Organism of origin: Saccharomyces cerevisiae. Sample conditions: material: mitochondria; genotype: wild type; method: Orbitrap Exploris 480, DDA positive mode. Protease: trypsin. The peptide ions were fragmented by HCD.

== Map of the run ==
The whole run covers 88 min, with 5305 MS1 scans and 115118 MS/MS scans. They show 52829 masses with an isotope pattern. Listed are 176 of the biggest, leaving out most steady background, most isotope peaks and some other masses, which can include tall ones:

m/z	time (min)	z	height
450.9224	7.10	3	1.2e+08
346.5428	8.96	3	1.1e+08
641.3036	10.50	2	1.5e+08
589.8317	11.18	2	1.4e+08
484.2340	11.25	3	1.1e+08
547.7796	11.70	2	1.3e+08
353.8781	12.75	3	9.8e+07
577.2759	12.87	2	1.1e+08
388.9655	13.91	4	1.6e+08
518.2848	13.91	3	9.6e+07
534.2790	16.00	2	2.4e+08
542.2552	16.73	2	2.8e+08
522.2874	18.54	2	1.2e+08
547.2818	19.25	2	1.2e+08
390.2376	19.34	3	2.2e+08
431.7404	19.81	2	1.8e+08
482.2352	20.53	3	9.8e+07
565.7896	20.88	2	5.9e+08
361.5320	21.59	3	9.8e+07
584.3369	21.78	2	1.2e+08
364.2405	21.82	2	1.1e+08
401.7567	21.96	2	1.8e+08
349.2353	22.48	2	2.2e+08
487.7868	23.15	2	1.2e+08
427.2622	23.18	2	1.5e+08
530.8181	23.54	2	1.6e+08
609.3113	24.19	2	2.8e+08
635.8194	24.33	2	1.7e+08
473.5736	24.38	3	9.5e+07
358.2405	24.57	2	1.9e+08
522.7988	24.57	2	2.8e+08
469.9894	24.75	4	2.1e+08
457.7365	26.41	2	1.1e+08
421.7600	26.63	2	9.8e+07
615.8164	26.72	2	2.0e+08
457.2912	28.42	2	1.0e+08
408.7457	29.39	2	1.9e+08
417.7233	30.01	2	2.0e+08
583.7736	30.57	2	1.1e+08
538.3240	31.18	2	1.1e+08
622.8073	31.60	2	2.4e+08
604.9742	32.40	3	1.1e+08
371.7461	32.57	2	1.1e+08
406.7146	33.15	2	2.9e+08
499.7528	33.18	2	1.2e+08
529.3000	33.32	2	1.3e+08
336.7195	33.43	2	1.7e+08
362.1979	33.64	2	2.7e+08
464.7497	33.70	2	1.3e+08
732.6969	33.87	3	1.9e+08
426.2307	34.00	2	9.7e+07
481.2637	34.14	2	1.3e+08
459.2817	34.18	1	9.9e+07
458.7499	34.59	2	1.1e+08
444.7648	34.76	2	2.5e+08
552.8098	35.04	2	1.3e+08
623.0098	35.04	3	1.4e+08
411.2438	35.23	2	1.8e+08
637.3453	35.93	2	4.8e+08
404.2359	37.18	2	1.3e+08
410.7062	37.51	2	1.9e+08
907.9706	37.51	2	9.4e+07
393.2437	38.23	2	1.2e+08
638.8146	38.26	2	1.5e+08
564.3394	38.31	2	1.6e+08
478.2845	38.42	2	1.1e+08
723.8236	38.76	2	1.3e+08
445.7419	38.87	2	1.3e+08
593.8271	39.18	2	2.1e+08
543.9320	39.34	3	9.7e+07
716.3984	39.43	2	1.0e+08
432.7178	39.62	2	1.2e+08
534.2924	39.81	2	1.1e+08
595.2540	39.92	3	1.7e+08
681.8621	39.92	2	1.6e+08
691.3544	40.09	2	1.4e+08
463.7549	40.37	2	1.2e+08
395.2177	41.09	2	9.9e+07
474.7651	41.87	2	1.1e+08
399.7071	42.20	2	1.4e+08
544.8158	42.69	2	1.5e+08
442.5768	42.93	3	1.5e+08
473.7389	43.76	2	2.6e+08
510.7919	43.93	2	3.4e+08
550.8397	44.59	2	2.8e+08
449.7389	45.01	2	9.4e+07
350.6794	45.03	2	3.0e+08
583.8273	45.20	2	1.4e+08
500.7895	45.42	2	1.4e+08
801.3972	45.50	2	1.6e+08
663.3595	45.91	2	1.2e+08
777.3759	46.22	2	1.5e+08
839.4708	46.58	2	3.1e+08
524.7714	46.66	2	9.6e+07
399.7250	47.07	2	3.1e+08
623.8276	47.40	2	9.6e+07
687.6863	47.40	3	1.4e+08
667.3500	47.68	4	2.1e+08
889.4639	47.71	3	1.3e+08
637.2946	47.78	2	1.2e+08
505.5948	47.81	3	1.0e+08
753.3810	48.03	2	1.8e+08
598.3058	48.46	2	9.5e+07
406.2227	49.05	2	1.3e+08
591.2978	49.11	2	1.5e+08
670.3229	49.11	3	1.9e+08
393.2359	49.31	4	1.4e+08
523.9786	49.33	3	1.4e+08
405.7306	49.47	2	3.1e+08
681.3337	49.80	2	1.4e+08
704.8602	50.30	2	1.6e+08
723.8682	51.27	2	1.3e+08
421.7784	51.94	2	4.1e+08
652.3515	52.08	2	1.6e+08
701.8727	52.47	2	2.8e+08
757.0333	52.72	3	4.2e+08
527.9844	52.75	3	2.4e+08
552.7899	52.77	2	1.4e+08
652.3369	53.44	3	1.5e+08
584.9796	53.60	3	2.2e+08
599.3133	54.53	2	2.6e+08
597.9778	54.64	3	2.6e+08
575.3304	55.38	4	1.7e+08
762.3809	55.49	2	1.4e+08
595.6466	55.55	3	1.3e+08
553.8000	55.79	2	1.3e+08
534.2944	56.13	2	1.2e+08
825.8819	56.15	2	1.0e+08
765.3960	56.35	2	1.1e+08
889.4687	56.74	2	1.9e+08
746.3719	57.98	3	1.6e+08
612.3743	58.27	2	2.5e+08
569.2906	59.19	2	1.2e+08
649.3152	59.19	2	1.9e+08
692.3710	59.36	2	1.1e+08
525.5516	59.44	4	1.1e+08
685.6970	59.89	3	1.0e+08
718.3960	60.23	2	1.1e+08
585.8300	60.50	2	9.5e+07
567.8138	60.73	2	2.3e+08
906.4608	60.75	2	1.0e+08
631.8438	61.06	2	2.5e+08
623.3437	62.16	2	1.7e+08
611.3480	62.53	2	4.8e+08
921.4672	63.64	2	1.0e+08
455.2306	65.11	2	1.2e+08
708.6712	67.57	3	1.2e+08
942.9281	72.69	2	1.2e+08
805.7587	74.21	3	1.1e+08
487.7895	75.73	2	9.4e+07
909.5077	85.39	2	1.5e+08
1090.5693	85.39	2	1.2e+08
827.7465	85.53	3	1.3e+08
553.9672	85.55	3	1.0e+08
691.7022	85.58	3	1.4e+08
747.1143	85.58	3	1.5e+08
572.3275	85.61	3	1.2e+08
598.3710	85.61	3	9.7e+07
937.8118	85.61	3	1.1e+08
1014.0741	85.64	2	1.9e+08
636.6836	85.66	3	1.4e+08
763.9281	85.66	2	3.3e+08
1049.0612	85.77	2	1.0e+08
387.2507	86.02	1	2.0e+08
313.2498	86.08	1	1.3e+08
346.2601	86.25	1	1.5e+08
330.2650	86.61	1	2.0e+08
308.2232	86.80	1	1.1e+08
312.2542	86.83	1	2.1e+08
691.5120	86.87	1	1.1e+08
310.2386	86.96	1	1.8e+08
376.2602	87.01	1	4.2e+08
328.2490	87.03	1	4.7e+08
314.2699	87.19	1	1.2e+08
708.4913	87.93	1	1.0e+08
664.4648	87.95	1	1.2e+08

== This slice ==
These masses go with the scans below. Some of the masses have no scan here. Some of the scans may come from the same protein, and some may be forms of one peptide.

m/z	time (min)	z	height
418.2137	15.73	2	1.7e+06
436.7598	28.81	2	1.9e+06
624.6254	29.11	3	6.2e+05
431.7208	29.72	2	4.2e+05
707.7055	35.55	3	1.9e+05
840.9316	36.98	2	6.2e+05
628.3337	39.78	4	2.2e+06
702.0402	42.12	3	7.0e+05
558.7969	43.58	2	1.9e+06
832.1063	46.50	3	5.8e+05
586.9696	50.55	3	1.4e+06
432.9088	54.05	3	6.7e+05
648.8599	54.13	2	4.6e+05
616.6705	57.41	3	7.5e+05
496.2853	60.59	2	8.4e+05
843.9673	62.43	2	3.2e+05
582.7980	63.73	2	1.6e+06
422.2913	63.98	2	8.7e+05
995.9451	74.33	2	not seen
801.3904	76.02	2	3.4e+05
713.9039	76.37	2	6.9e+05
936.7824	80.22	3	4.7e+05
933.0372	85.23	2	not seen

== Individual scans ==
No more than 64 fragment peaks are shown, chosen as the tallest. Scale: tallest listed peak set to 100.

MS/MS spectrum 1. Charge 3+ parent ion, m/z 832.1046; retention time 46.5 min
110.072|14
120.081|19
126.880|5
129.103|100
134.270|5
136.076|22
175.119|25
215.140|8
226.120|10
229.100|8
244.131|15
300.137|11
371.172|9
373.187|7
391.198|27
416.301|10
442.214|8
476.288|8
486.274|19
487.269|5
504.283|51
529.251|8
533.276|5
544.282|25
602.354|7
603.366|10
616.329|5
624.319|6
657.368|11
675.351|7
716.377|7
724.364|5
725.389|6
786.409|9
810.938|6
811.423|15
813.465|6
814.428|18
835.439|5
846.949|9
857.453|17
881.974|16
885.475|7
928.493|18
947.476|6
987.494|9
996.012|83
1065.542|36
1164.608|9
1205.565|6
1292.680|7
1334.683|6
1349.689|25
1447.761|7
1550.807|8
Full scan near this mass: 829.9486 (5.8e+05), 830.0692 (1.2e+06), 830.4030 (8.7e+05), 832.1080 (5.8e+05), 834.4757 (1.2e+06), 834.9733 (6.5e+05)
Peak annotations:
996.01 y20++
504.28 b4
1065.54 y10
391.20 b3
1349.69 y13
544.28 y5
175.12 y1
120.08 Imm-F
486.27 b4-H2O
928.49 y9
857.45 y8
881.97 y18++
244.13 b4-NH3++
110.07 Imm-H
657.37 y6
300.14 internal PMA
987.49 y20-NH3++
786.41 y7
371.17 internal PMAA
1164.61 y11
476.29 a4
442.21 internal PMAAA
229.10 internal PM
373.19 b3-H2O
675.35 y13++
1292.68 y12
947.48 y19++
810.94 y16++
533.28 y10++
Best candidate: FDKIPMAAASIGQVHAAELPSGQR, very high
Source protein: Atypical kinase COQ8, mitochondrial (COQ8, P27697)

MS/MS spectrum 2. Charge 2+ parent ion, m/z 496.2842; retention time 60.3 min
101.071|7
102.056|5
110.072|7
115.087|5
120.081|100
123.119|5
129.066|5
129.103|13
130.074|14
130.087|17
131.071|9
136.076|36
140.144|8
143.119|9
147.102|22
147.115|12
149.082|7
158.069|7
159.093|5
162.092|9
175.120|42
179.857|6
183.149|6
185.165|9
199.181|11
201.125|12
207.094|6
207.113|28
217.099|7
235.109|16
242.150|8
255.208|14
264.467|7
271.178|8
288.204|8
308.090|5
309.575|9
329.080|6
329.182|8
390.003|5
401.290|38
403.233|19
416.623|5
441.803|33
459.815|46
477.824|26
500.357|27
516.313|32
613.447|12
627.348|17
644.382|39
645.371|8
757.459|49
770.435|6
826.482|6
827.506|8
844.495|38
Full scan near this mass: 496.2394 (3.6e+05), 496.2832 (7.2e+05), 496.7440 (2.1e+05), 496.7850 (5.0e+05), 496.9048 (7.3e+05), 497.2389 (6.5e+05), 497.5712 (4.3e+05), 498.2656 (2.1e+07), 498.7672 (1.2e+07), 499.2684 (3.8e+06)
Peak annotations:
120.08 Imm-F
757.46 y6
175.12 y1
644.38 y5
844.50 y7
516.31 y4
207.11 a2
403.23 y3
627.35 y5-NH3
235.11 b2
201.13 internal SL
242.15 internal LQ
329.18 internal SLQ
101.07 Imm-Q
217.10 b2-H2O
826.48 y7-H2O
Best candidate: FSLQLLDR, very high
Source protein: Protein MNE1 (MNE1, P24720)

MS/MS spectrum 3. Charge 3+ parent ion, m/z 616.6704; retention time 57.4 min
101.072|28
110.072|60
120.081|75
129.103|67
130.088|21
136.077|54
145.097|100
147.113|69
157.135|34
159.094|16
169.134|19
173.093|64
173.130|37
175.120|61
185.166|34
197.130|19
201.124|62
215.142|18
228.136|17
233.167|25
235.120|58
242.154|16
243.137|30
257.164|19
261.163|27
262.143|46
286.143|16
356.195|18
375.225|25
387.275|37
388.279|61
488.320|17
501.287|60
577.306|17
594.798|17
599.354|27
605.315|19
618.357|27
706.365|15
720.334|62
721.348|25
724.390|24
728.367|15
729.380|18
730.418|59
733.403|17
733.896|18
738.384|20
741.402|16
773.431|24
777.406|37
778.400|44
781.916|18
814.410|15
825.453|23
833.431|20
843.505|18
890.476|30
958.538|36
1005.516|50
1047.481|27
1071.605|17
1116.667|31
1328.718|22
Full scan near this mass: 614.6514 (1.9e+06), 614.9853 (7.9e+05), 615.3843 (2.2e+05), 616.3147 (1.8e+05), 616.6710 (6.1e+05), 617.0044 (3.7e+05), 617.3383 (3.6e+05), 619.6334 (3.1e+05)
Peak annotations:
145.10 a2
147.11 y1
129.10 y1-H2O
173.09 b2
110.07 Imm-H
730.42 y6
1005.52 b10
262.14 y2
777.41 b8
958.54 y8
890.48 b9
101.07 Imm-Q
599.35 y5-NH3
375.23 y3
724.39 y13-H2O++
1328.72 y12
130.09 y1-NH3
781.92 y14++
356.20 internal INQ
843.51 y7
488.32 y4
1071.61 y9
733.40 y13++
577.31 b6
706.37 b7
Best candidate: TAIPHGEALDINQLLDK, very high
Source protein: DNA polymerase gamma (MIP1, P15801)

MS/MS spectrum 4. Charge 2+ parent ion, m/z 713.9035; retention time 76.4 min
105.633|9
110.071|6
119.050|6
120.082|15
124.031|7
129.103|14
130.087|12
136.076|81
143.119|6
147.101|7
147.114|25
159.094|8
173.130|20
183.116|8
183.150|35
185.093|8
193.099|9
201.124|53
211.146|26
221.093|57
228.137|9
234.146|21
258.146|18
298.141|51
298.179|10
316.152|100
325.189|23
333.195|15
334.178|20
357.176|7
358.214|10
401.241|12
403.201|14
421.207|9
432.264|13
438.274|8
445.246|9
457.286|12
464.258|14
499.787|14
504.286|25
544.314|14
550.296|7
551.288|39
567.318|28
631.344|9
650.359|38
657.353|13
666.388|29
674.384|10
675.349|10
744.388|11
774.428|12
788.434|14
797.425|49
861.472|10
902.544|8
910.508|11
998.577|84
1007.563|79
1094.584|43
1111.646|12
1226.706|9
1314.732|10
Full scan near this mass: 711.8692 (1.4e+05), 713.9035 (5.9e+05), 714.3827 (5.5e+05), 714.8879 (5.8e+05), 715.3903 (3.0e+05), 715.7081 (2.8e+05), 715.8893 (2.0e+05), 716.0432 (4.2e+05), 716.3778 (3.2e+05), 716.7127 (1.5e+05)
Peak annotations:
316.15 b3
998.58 y8
201.12 b2
298.14 b3-H2O
666.39 internal PLNLEV
567.32 internal PLNLE
147.11 y1
325.19 internal PLN
173.13 a2
333.20 y2
788.43 y6
499.79 y8++
129.10 y1-H2O
657.35 y11++
432.26 y3
130.09 y1-NH3
1111.65 y9
674.38 y5
438.27 internal LPLN
159.09 Imm-W
183.12 b2-H2O
357.18 internal NLE
Best candidate: LSDLPLNLEVWK, very high
Source protein: Protein MNE1 (MNE1, P24720)

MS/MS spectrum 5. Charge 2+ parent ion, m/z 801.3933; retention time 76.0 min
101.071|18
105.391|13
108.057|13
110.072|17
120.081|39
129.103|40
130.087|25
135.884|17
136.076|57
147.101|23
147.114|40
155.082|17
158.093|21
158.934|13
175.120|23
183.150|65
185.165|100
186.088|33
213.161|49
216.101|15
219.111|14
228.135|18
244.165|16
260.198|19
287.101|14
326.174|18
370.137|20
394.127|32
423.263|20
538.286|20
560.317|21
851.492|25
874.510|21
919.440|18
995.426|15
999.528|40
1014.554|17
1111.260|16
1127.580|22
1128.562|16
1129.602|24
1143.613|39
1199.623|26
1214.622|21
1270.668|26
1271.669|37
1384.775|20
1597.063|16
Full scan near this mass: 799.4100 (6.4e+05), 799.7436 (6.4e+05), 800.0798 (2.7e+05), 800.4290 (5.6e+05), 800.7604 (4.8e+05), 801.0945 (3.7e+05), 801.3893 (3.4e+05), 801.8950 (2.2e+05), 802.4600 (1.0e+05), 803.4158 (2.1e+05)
Peak annotations:
136.08 Imm-Y
147.11 y1
129.10 y1-H2O
1143.61 y9
130.09 y1-NH3
851.49 y7
1214.62 y10
538.29 y4
423.26 y3
370.14 b4-H2O
260.20 y2
1014.55 y8
287.10 b3
Best candidate: DGNTAEYSLLDYIK, very high
Source protein: DNA polymerase gamma (MIP1, P15801)

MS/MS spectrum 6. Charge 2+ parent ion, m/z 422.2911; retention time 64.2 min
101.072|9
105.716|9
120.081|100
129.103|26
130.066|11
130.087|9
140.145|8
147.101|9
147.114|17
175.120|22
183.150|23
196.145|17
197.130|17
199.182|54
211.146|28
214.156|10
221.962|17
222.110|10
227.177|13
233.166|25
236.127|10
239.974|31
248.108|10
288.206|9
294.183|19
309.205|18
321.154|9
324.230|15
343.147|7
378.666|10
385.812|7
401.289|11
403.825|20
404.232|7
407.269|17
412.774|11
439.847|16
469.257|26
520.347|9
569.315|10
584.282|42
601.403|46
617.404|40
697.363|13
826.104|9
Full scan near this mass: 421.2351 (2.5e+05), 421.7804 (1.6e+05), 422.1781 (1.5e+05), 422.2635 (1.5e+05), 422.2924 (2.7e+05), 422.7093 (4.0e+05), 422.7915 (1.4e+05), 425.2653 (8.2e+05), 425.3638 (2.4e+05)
Peak annotations:
120.08 Imm-F
199.18 a2
617.40 y5
129.10 y1-H2O
294.18 y2
309.21 y5++
407.27 y3
147.11 y1
324.23 b3
227.18 b2
130.09 y1-NH3
520.35 y4
Best candidate: IIPILFK, very high
Source protein: DNA polymerase gamma (MIP1, P15801)

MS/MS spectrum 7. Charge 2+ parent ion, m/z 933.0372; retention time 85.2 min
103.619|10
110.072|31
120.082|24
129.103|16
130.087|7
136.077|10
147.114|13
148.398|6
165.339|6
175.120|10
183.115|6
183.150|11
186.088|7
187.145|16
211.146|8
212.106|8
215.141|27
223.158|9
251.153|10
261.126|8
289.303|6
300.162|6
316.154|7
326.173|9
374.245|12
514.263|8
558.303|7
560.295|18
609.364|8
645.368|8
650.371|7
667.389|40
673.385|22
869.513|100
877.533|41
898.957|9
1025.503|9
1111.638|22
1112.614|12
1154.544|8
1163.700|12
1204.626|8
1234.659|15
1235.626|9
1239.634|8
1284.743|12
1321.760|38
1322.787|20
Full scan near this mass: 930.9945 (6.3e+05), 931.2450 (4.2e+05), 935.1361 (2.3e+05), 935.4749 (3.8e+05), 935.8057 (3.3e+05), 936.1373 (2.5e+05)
Peak annotations:
877.53 y8
667.39 y6
1321.76 y12
215.14 b2
120.08 Imm-F
1111.64 y10
187.15 a2
175.12 y1
326.17 internal DPI
650.37 y6-NH3
Best candidate: TLITDPISFPLPPLQGR, high
Source protein: DNA polymerase gamma (MIP1, P15801)

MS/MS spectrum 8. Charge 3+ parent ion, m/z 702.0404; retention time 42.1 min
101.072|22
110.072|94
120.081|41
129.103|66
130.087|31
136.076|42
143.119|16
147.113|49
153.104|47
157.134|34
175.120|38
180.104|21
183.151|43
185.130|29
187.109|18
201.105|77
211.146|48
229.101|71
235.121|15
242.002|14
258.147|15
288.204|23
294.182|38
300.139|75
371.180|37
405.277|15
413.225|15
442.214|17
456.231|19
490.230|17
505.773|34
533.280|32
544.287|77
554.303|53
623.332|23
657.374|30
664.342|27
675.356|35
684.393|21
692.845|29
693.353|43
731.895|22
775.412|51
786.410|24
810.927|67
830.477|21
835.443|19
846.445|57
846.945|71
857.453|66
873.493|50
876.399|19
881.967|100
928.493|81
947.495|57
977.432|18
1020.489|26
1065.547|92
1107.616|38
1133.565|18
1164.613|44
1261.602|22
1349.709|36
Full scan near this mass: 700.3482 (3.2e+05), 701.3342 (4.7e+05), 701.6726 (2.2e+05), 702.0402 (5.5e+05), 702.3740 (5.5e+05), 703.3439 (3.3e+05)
Relative to scan 1, the neutral mass is about 390.19 Da lighter. Shared peaks include scan 1's y10, y10++, y11, y13, y13++, y16++, y18++ and y19++.
Peak annotations:
881.97 y18++
110.07 Imm-H
1065.55 y10
928.49 y9
544.29 y5
201.11 internal PM-CO
300.14 internal PMA
229.10 internal PM
846.95 y17++ 13C
810.93 y16++
857.45 y8
846.45 y17++
947.50 y19++
775.41 y15++
211.15 b2
1164.61 y11
183.15 a2
175.12 y1
371.18 internal PMAA
1349.71 y13
675.36 y13++
533.28 y10++
657.37 y6
664.34 y20+++
786.41 y7
101.07 Imm-Q
731.90 y14++
456.23 y9-NH3++
442.21 internal PMAAA
258.15 internal SIG
413.23 b4
Best candidate: IPMAAASIGQVHAAELPSGQR, very high
Source protein: Atypical kinase COQ8, mitochondrial (COQ8, P27697)

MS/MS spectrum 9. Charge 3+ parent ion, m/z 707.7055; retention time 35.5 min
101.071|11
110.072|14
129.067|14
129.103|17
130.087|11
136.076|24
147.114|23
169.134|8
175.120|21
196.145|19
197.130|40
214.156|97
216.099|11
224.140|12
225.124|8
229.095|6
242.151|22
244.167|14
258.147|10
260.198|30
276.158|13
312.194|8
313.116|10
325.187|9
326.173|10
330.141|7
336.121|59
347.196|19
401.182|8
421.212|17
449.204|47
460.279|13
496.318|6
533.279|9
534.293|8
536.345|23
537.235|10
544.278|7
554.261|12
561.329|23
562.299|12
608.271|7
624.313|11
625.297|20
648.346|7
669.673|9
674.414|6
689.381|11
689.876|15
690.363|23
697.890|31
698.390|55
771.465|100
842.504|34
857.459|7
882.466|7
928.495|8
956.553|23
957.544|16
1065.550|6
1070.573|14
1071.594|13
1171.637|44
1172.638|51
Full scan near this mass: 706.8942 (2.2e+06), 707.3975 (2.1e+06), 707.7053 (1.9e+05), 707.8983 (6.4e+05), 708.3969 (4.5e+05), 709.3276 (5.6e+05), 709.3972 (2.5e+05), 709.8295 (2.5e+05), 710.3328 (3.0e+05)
Peak annotations:
175.12 y1
110.07 Imm-H
101.07 Imm-Q
669.67 y20+++
533.28 y10++
928.50 y9
544.28 y5
857.46 y8
1065.55 y10
Best candidate: IPM(ox)AAASIGQVHAAELPSGQR selected as M+1, low
Source protein: Atypical kinase COQ8, mitochondrial (COQ8, P27697), if the peptide is right

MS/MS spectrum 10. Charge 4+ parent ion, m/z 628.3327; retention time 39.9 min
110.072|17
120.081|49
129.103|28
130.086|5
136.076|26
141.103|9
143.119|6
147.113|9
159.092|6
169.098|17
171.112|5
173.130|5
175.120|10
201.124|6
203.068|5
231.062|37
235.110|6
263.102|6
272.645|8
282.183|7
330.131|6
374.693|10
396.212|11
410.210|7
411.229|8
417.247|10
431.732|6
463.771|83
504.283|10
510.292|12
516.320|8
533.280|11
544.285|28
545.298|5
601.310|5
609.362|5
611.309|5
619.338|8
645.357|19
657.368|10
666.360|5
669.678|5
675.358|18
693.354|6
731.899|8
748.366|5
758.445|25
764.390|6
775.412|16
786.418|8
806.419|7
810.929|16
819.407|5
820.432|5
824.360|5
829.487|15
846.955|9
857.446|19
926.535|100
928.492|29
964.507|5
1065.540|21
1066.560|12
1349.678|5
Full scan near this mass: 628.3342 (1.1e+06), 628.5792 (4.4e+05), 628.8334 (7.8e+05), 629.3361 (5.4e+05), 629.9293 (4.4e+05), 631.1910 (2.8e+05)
Relative to scan 1, this peptide measures about 16.01 Da heavier. Shared peaks include scan 1's y7, y8, y9, y10, y10++, y13, y13++ and y16++.
Peak annotations:
120.08 Imm-F
928.49 y9
544.29 y5
1065.54 y10
857.45 y8
675.36 y13++
110.07 Imm-H
775.41 y15++
810.93 y16++
533.28 y10++
374.69 b6++
175.12 y1
504.28 b4
657.37 y6
731.90 y14++
272.65 y5++
786.42 y7
410.21 b7++
263.10 b2
235.11 a2
748.37 b6
601.31 b12-NH3++
1349.68 y13
669.68 y20+++
819.41 b7
Best candidate: FDKIPM(ox)AAASIGQVHAAELPSGQR, high
Source protein: Atypical kinase COQ8, mitochondrial (COQ8, P27697)

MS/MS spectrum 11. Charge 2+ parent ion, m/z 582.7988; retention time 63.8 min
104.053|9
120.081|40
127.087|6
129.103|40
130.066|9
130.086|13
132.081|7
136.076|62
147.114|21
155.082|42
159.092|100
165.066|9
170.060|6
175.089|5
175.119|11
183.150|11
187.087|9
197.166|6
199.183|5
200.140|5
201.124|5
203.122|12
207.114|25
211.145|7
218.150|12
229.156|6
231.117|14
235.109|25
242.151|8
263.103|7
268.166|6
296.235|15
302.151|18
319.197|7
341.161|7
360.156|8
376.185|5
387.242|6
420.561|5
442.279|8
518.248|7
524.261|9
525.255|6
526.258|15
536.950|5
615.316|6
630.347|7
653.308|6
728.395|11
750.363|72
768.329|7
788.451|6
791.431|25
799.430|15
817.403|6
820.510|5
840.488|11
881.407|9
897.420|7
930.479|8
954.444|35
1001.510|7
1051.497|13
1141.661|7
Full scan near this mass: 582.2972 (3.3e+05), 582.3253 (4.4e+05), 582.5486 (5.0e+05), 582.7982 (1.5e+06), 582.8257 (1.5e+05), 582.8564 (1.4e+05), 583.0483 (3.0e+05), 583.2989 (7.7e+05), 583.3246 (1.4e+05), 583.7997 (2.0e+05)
Peak annotations:
159.09 Imm-W
750.36 y5
136.08 Imm-Y
155.08 internal PG
120.08 Imm-F
954.44 y7
302.15 internal PGF
526.26 y8++
1051.50 y8
183.15 a2
175.12 y1
524.26 y3
897.42 y6
211.15 b2
127.09 internal PG-CO
653.31 y4
268.17 b3
Best candidate: LPGFPEWYR, very high
Source protein: DNA polymerase gamma (MIP1, P15801)

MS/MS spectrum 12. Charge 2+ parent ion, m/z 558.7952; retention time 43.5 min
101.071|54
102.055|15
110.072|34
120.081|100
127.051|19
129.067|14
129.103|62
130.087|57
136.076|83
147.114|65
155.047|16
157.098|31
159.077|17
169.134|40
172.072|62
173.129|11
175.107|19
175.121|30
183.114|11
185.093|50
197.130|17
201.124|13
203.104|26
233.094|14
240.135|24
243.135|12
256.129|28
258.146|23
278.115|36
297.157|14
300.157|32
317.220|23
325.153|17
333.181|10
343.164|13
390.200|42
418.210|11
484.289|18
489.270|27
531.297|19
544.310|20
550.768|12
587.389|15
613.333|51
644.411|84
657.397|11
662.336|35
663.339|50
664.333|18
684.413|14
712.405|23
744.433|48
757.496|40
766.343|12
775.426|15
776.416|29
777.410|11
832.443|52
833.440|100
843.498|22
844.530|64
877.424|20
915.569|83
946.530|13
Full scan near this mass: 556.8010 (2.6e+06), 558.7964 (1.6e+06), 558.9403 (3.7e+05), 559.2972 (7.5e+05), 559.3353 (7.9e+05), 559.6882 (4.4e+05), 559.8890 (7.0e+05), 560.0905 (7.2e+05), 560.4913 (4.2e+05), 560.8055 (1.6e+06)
Peak annotations:
172.07 b2
832.44 y7
662.34 y5
175.12 y1
531.30 y4
325.15 b4-NH3
155.05 b2-NH3
775.43 y6
102.06 Imm-E
418.21 y3
Best candidate: GNIGLMLNER, high
Source protein: Atypical kinase COQ8, mitochondrial (COQ8, P27697)

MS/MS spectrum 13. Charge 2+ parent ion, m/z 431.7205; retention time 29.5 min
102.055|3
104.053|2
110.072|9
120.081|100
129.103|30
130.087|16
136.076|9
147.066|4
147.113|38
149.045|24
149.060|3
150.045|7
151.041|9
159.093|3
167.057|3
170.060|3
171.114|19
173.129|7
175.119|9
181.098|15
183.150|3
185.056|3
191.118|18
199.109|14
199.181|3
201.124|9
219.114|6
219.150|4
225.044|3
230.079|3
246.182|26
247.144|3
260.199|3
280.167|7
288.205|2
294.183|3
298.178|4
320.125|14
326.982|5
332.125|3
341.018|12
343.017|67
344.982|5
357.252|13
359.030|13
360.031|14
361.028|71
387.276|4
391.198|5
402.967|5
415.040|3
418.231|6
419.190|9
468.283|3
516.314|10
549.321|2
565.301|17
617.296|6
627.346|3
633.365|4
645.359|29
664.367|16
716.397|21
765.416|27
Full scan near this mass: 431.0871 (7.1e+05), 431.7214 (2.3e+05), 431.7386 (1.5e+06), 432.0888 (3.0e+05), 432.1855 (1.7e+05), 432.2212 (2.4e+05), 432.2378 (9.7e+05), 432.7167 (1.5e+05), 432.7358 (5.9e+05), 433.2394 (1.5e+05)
Peak annotations:
120.08 Imm-F
147.11 y1
129.10 y1-H2O
130.09 y1-NH3
357.25 y3
633.37 y5
102.06 Imm-E
230.08 b2
260.20 y2
468.28 y4-H2O
Best candidate: DNFEPLK, high
Source protein: Protein MNE1 (MNE1, P24720)

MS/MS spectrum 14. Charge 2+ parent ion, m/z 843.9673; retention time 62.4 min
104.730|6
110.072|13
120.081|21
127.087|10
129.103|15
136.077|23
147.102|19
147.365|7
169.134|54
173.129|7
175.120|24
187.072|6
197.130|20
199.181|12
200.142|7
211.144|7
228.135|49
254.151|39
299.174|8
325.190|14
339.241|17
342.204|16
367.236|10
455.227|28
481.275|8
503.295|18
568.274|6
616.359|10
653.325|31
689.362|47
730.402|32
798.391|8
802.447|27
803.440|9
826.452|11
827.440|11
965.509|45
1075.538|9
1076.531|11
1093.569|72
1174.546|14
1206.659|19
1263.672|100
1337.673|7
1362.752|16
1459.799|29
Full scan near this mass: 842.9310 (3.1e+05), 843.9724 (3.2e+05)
Peak annotations:
1263.67 y11
1093.57 y9
169.13 internal PV-CO
228.14 b2
689.36 y6
965.51 y8
254.15 internal PVG
730.40 y13++
1459.80 y13
802.45 y7
175.12 y1
136.08 Imm-Y
197.13 internal PV
1206.66 y10
503.30 y4
1362.75 y12
325.19 b3
367.24 internal PVGI
299.17 internal GIQ
481.28 b5
200.14 a2
187.07 internal GE
Best candidate: INPVGIQYLGESLQR, very high
Source protein: DNA polymerase gamma (MIP1, P15801)

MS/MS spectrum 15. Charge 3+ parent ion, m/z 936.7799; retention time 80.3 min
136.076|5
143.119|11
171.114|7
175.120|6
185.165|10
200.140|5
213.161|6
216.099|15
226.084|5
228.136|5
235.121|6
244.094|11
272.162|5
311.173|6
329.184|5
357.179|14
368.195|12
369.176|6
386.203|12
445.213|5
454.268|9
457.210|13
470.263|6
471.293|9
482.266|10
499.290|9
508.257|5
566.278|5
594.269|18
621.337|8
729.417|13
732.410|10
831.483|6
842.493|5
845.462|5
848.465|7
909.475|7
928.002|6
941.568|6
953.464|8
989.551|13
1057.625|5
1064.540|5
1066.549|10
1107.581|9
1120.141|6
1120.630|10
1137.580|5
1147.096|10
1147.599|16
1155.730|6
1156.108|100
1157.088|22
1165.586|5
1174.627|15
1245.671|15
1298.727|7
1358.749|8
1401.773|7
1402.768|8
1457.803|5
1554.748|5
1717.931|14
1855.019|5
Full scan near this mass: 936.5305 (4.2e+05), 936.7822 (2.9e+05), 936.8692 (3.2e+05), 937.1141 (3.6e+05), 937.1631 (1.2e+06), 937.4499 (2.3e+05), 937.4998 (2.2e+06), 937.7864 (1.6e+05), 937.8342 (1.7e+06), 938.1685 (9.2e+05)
Peak annotations:
621.34 y5
848.47 y7
175.12 y1
311.17 y5++
136.08 Imm-Y
508.26 y4
1165.59 y10
1554.75 y13
1064.54 y9
Best candidate: DDPAFEVPHVFPEYTTDNIITMTR, high
Source protein: Atypical kinase COQ8, mitochondrial (COQ8, P27697)

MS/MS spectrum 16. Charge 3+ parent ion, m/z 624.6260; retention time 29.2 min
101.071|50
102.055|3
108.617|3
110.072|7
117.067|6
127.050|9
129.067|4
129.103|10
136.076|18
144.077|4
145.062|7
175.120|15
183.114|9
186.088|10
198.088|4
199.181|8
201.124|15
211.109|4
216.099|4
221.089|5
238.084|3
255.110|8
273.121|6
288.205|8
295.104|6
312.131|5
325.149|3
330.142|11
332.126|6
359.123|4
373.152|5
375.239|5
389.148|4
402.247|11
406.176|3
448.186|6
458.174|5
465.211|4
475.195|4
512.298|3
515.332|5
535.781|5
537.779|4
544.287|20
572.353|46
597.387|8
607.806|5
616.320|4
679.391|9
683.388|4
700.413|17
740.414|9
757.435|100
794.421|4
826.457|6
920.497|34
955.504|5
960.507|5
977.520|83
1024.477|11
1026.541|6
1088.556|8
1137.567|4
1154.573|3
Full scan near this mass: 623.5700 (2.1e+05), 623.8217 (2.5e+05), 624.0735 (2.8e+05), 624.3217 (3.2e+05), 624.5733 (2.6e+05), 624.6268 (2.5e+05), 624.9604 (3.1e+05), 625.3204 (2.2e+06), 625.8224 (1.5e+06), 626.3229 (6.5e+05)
Peak annotations:
101.07 Imm-Q
201.12 a2
175.12 y1
288.21 y2
110.07 Imm-H
1026.54 y9
826.46 y7
955.50 y8
375.24 y3
211.11 b2-H2O
1137.57 y10-NH3
102.06 a1
512.30 y4
Best candidate: EVDDQMQAESNLHSLR, high
Source protein: Protein MNE1 (MNE1, P24720)

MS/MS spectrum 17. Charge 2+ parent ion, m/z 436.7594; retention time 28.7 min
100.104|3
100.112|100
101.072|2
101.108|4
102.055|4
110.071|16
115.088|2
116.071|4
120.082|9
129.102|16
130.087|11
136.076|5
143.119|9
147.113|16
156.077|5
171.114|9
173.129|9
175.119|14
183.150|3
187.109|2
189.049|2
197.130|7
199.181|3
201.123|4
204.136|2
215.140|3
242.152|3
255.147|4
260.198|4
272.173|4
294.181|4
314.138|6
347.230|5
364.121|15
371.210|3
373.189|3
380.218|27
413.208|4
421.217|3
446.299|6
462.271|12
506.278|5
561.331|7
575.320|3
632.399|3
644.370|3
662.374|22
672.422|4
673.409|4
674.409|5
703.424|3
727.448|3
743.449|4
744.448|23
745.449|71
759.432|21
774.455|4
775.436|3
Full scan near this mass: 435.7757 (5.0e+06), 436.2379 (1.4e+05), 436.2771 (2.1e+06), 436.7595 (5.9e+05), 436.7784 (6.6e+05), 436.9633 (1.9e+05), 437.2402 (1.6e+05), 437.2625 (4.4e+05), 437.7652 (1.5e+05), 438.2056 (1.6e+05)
Peak annotations:
380.22 y7++
662.37 y6
759.43 y7
147.11 y1
129.10 y1-H2O
130.09 y1-NH3
561.33 y5
446.30 y4
314.14 internal PTD
347.23 y3
294.18 b3-H2O
260.20 y2
413.21 internal PTDV
101.11 Imm-K
183.15 a2
371.21 y7-H2O++
215.14 y4-NH3++
644.37 y6-H2O
Best candidate: LPTDVSLK, very high
Source protein: Protein MNE1 (MNE1, P24720)

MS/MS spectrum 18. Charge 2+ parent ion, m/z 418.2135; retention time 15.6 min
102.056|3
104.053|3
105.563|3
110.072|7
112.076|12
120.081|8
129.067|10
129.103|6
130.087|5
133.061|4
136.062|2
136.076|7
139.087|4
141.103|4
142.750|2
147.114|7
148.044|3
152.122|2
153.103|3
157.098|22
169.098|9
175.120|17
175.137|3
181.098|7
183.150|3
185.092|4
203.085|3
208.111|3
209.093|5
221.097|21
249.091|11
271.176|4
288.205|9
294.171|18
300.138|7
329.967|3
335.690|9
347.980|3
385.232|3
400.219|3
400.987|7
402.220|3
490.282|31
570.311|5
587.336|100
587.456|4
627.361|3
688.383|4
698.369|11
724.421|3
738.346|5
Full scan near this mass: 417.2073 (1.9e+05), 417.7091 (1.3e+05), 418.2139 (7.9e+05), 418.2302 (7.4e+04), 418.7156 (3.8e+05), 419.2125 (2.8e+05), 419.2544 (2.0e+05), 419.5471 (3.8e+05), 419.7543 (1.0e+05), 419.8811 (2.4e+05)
Peak annotations:
587.34 y5
490.28 y4
221.10 a2
294.17 y5++
175.12 y1
249.09 b2
335.69 y6-H2O++
288.21 y2
169.10 internal PA
300.14 internal PAM
570.31 y5-NH3
688.38 y6
141.10 internal PA-CO
271.18 y2-NH3
185.09 b2-CH4SO
203.09 internal AM
104.05 Imm-M
402.22 y3-NH3
Best candidate: M(ox)TPAMIR, very high
Source protein: Cytochrome c oxidase assembly factor 3, mitochondrial (COA3, Q3E7B2)

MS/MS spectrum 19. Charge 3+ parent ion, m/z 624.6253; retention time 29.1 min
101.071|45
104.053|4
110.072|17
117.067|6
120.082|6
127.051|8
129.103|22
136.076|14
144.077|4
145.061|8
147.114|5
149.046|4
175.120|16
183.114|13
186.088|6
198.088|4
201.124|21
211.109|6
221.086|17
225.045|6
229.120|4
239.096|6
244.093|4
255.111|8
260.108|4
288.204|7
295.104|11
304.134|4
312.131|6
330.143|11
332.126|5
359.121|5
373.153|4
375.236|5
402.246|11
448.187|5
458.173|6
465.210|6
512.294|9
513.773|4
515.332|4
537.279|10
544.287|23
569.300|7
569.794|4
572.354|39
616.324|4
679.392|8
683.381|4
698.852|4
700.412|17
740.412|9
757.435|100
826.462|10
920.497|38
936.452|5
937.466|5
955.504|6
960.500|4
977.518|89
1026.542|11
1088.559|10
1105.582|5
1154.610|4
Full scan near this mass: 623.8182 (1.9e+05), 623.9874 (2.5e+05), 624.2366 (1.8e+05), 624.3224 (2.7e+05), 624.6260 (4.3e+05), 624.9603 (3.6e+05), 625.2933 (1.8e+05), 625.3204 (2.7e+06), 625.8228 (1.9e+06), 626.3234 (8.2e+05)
The same precursor as scan 16 and at about the same time. Recurring here: scan 16's y1, y2, y3, y4, y7, y8 and y9.
Peak annotations:
101.07 Imm-Q
201.12 a2
110.07 Imm-H
175.12 y1
1026.54 y9
826.46 y7
512.29 y4
288.20 y2
955.50 y8
211.11 b2-H2O
375.24 y3
104.05 Imm-M
513.77 y9++
1154.61 y10
698.85 y12-NH3++
229.12 b2
Best candidate: EVDDQMQAESNLHSLR, very high
Source protein: Protein MNE1 (MNE1, P24720)

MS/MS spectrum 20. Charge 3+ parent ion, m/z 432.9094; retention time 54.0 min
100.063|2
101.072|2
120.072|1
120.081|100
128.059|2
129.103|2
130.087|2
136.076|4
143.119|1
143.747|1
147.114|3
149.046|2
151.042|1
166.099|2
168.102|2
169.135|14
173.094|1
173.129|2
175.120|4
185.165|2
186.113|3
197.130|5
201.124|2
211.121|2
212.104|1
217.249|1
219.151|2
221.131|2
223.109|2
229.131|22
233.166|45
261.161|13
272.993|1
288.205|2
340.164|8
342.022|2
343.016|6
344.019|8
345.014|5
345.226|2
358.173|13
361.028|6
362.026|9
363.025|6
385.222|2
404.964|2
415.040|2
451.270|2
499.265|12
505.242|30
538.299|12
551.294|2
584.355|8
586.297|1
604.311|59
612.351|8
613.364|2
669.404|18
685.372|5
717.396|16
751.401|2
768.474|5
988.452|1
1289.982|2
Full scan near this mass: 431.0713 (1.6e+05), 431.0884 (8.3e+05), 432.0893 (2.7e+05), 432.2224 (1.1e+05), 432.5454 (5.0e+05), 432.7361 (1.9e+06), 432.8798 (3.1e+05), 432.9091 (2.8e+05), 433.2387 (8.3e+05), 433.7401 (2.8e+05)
Peak annotations:
120.08 Imm-F
499.27 b4
538.30 y4
584.36 a5
612.35 b5
685.37 y5
175.12 y1
136.08 Imm-Y
385.22 b3
451.27 y3
288.21 y2
Best candidate: RVENLFSYIR, very high
Source protein: Protein MNE1 (MNE1, P24720)

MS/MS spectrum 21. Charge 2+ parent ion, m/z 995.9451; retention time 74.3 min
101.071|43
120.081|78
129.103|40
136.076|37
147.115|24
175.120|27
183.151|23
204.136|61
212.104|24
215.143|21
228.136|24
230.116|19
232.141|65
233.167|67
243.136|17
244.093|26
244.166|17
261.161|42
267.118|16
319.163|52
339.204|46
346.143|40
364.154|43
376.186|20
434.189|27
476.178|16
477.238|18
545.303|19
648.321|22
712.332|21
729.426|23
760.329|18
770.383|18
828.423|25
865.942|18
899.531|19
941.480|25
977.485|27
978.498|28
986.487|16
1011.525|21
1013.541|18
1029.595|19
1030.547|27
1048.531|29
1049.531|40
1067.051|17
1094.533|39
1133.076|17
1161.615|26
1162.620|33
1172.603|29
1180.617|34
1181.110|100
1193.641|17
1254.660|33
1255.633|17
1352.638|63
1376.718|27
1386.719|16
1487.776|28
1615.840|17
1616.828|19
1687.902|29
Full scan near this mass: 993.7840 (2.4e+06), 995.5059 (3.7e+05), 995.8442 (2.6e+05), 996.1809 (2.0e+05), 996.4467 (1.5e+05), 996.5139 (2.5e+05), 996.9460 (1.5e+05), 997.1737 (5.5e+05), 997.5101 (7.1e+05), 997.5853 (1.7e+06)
Peak annotations:
120.08 Imm-F
232.14 y2
1352.64 y11
101.07 Imm-Q
136.08 Imm-Y
175.12 y1
770.38 y6
267.12 a2
Best candidate: YMQTDPNWANFLYN(deam)GR, low
Source protein: Atypical kinase COQ8, mitochondrial (COQ8, P27697), if the peptide is right

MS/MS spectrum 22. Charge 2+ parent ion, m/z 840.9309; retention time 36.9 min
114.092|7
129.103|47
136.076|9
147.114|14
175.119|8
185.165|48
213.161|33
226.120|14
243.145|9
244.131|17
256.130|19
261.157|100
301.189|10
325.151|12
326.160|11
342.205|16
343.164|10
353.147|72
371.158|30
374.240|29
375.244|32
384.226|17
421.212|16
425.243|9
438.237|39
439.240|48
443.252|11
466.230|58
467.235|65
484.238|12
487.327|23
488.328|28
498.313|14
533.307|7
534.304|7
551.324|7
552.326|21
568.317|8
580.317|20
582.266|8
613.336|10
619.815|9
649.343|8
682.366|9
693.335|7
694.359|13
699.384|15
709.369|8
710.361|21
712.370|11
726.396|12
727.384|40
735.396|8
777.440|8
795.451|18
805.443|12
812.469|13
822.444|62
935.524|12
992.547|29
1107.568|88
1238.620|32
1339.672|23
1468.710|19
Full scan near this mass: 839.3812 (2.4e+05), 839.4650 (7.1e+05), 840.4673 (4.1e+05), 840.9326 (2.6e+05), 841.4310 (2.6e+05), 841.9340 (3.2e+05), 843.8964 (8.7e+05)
Peak annotations:
1107.57 y11
822.44 y8
185.17 a2
213.16 b2
375.24 y3
1238.62 y12
992.55 y10
1339.67 y13
1468.71 y14
342.21 b3
935.52 y9
443.25 b4
619.82 y12++
425.24 b4-H2O
735.40 y7
175.12 y1
Best candidate: VIETMN(deam)GLSSTTAVTR, very high
Source protein: Protein MNE1 (MNE1, P24720)

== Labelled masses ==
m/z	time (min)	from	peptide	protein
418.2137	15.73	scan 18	M(ox)TPAMIR	COA3
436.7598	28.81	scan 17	LPTDVSLK	MNE1
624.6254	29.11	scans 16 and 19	EVDDQMQAESNLHSLR	MNE1
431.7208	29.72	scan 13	DNFEPLK	MNE1
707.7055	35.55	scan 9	IPM(ox)AAASIGQVHAAELPSGQR selected as M+1 (uncertain)	COQ8, if the peptide is right
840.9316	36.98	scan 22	VIETMN(deam)GLSSTTAVTR	MNE1
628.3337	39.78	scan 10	FDKIPM(ox)AAASIGQVHAAELPSGQR	COQ8
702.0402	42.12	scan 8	IPMAAASIGQVHAAELPSGQR	COQ8
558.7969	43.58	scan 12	GNIGLMLNER	COQ8
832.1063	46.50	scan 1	FDKIPMAAASIGQVHAAELPSGQR	COQ8
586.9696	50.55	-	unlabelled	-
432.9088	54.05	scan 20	RVENLFSYIR	MNE1
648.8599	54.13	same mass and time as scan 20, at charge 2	RVENLFSYIR	MNE1
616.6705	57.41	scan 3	TAIPHGEALDINQLLDK	MIP1
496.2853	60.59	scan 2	FSLQLLDR	MNE1
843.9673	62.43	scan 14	INPVGIQYLGESLQR	MIP1
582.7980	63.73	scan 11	LPGFPEWYR	MIP1
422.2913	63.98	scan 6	IIPILFK	MIP1
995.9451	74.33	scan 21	YMQTDPNWANFLYN(deam)GR (only a guess)	COQ8, if the peptide is right
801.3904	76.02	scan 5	DGNTAEYSLLDYIK	MIP1
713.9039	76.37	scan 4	LSDLPLNLEVWK	MNE1
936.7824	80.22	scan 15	DDPAFEVPHVFPEYTTDNIITMTR	COQ8
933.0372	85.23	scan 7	TLITDPISFPLPPLQGR	MIP1

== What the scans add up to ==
- Scans 1, 8, 10, 12 and 15: 4 peptides of Atypical kinase COQ8, mitochondrial (COQ8, P27697). These scans cover residues 189-212, 282-305 and 449-458 of its 501 residues. Scans 9 and 21 may belong here too.
- Scans 2, 4, 13, 16, 17, 19, 20 and 22: 7 peptides of Protein MNE1 (MNE1, P24720). These scans cover residues 154-161, 316-331, 338-345, 354-360, 372-383, 388-403 and 647-656 of its 663 residues.
- Scans 3, 5, 6, 7, 11 and 14: 6 peptides of DNA polymerase gamma (MIP1, P15801). These scans cover residues 41-55, 91-107, 459-467, 486-492, 961-977 and 1051-1064 of its 1254 residues.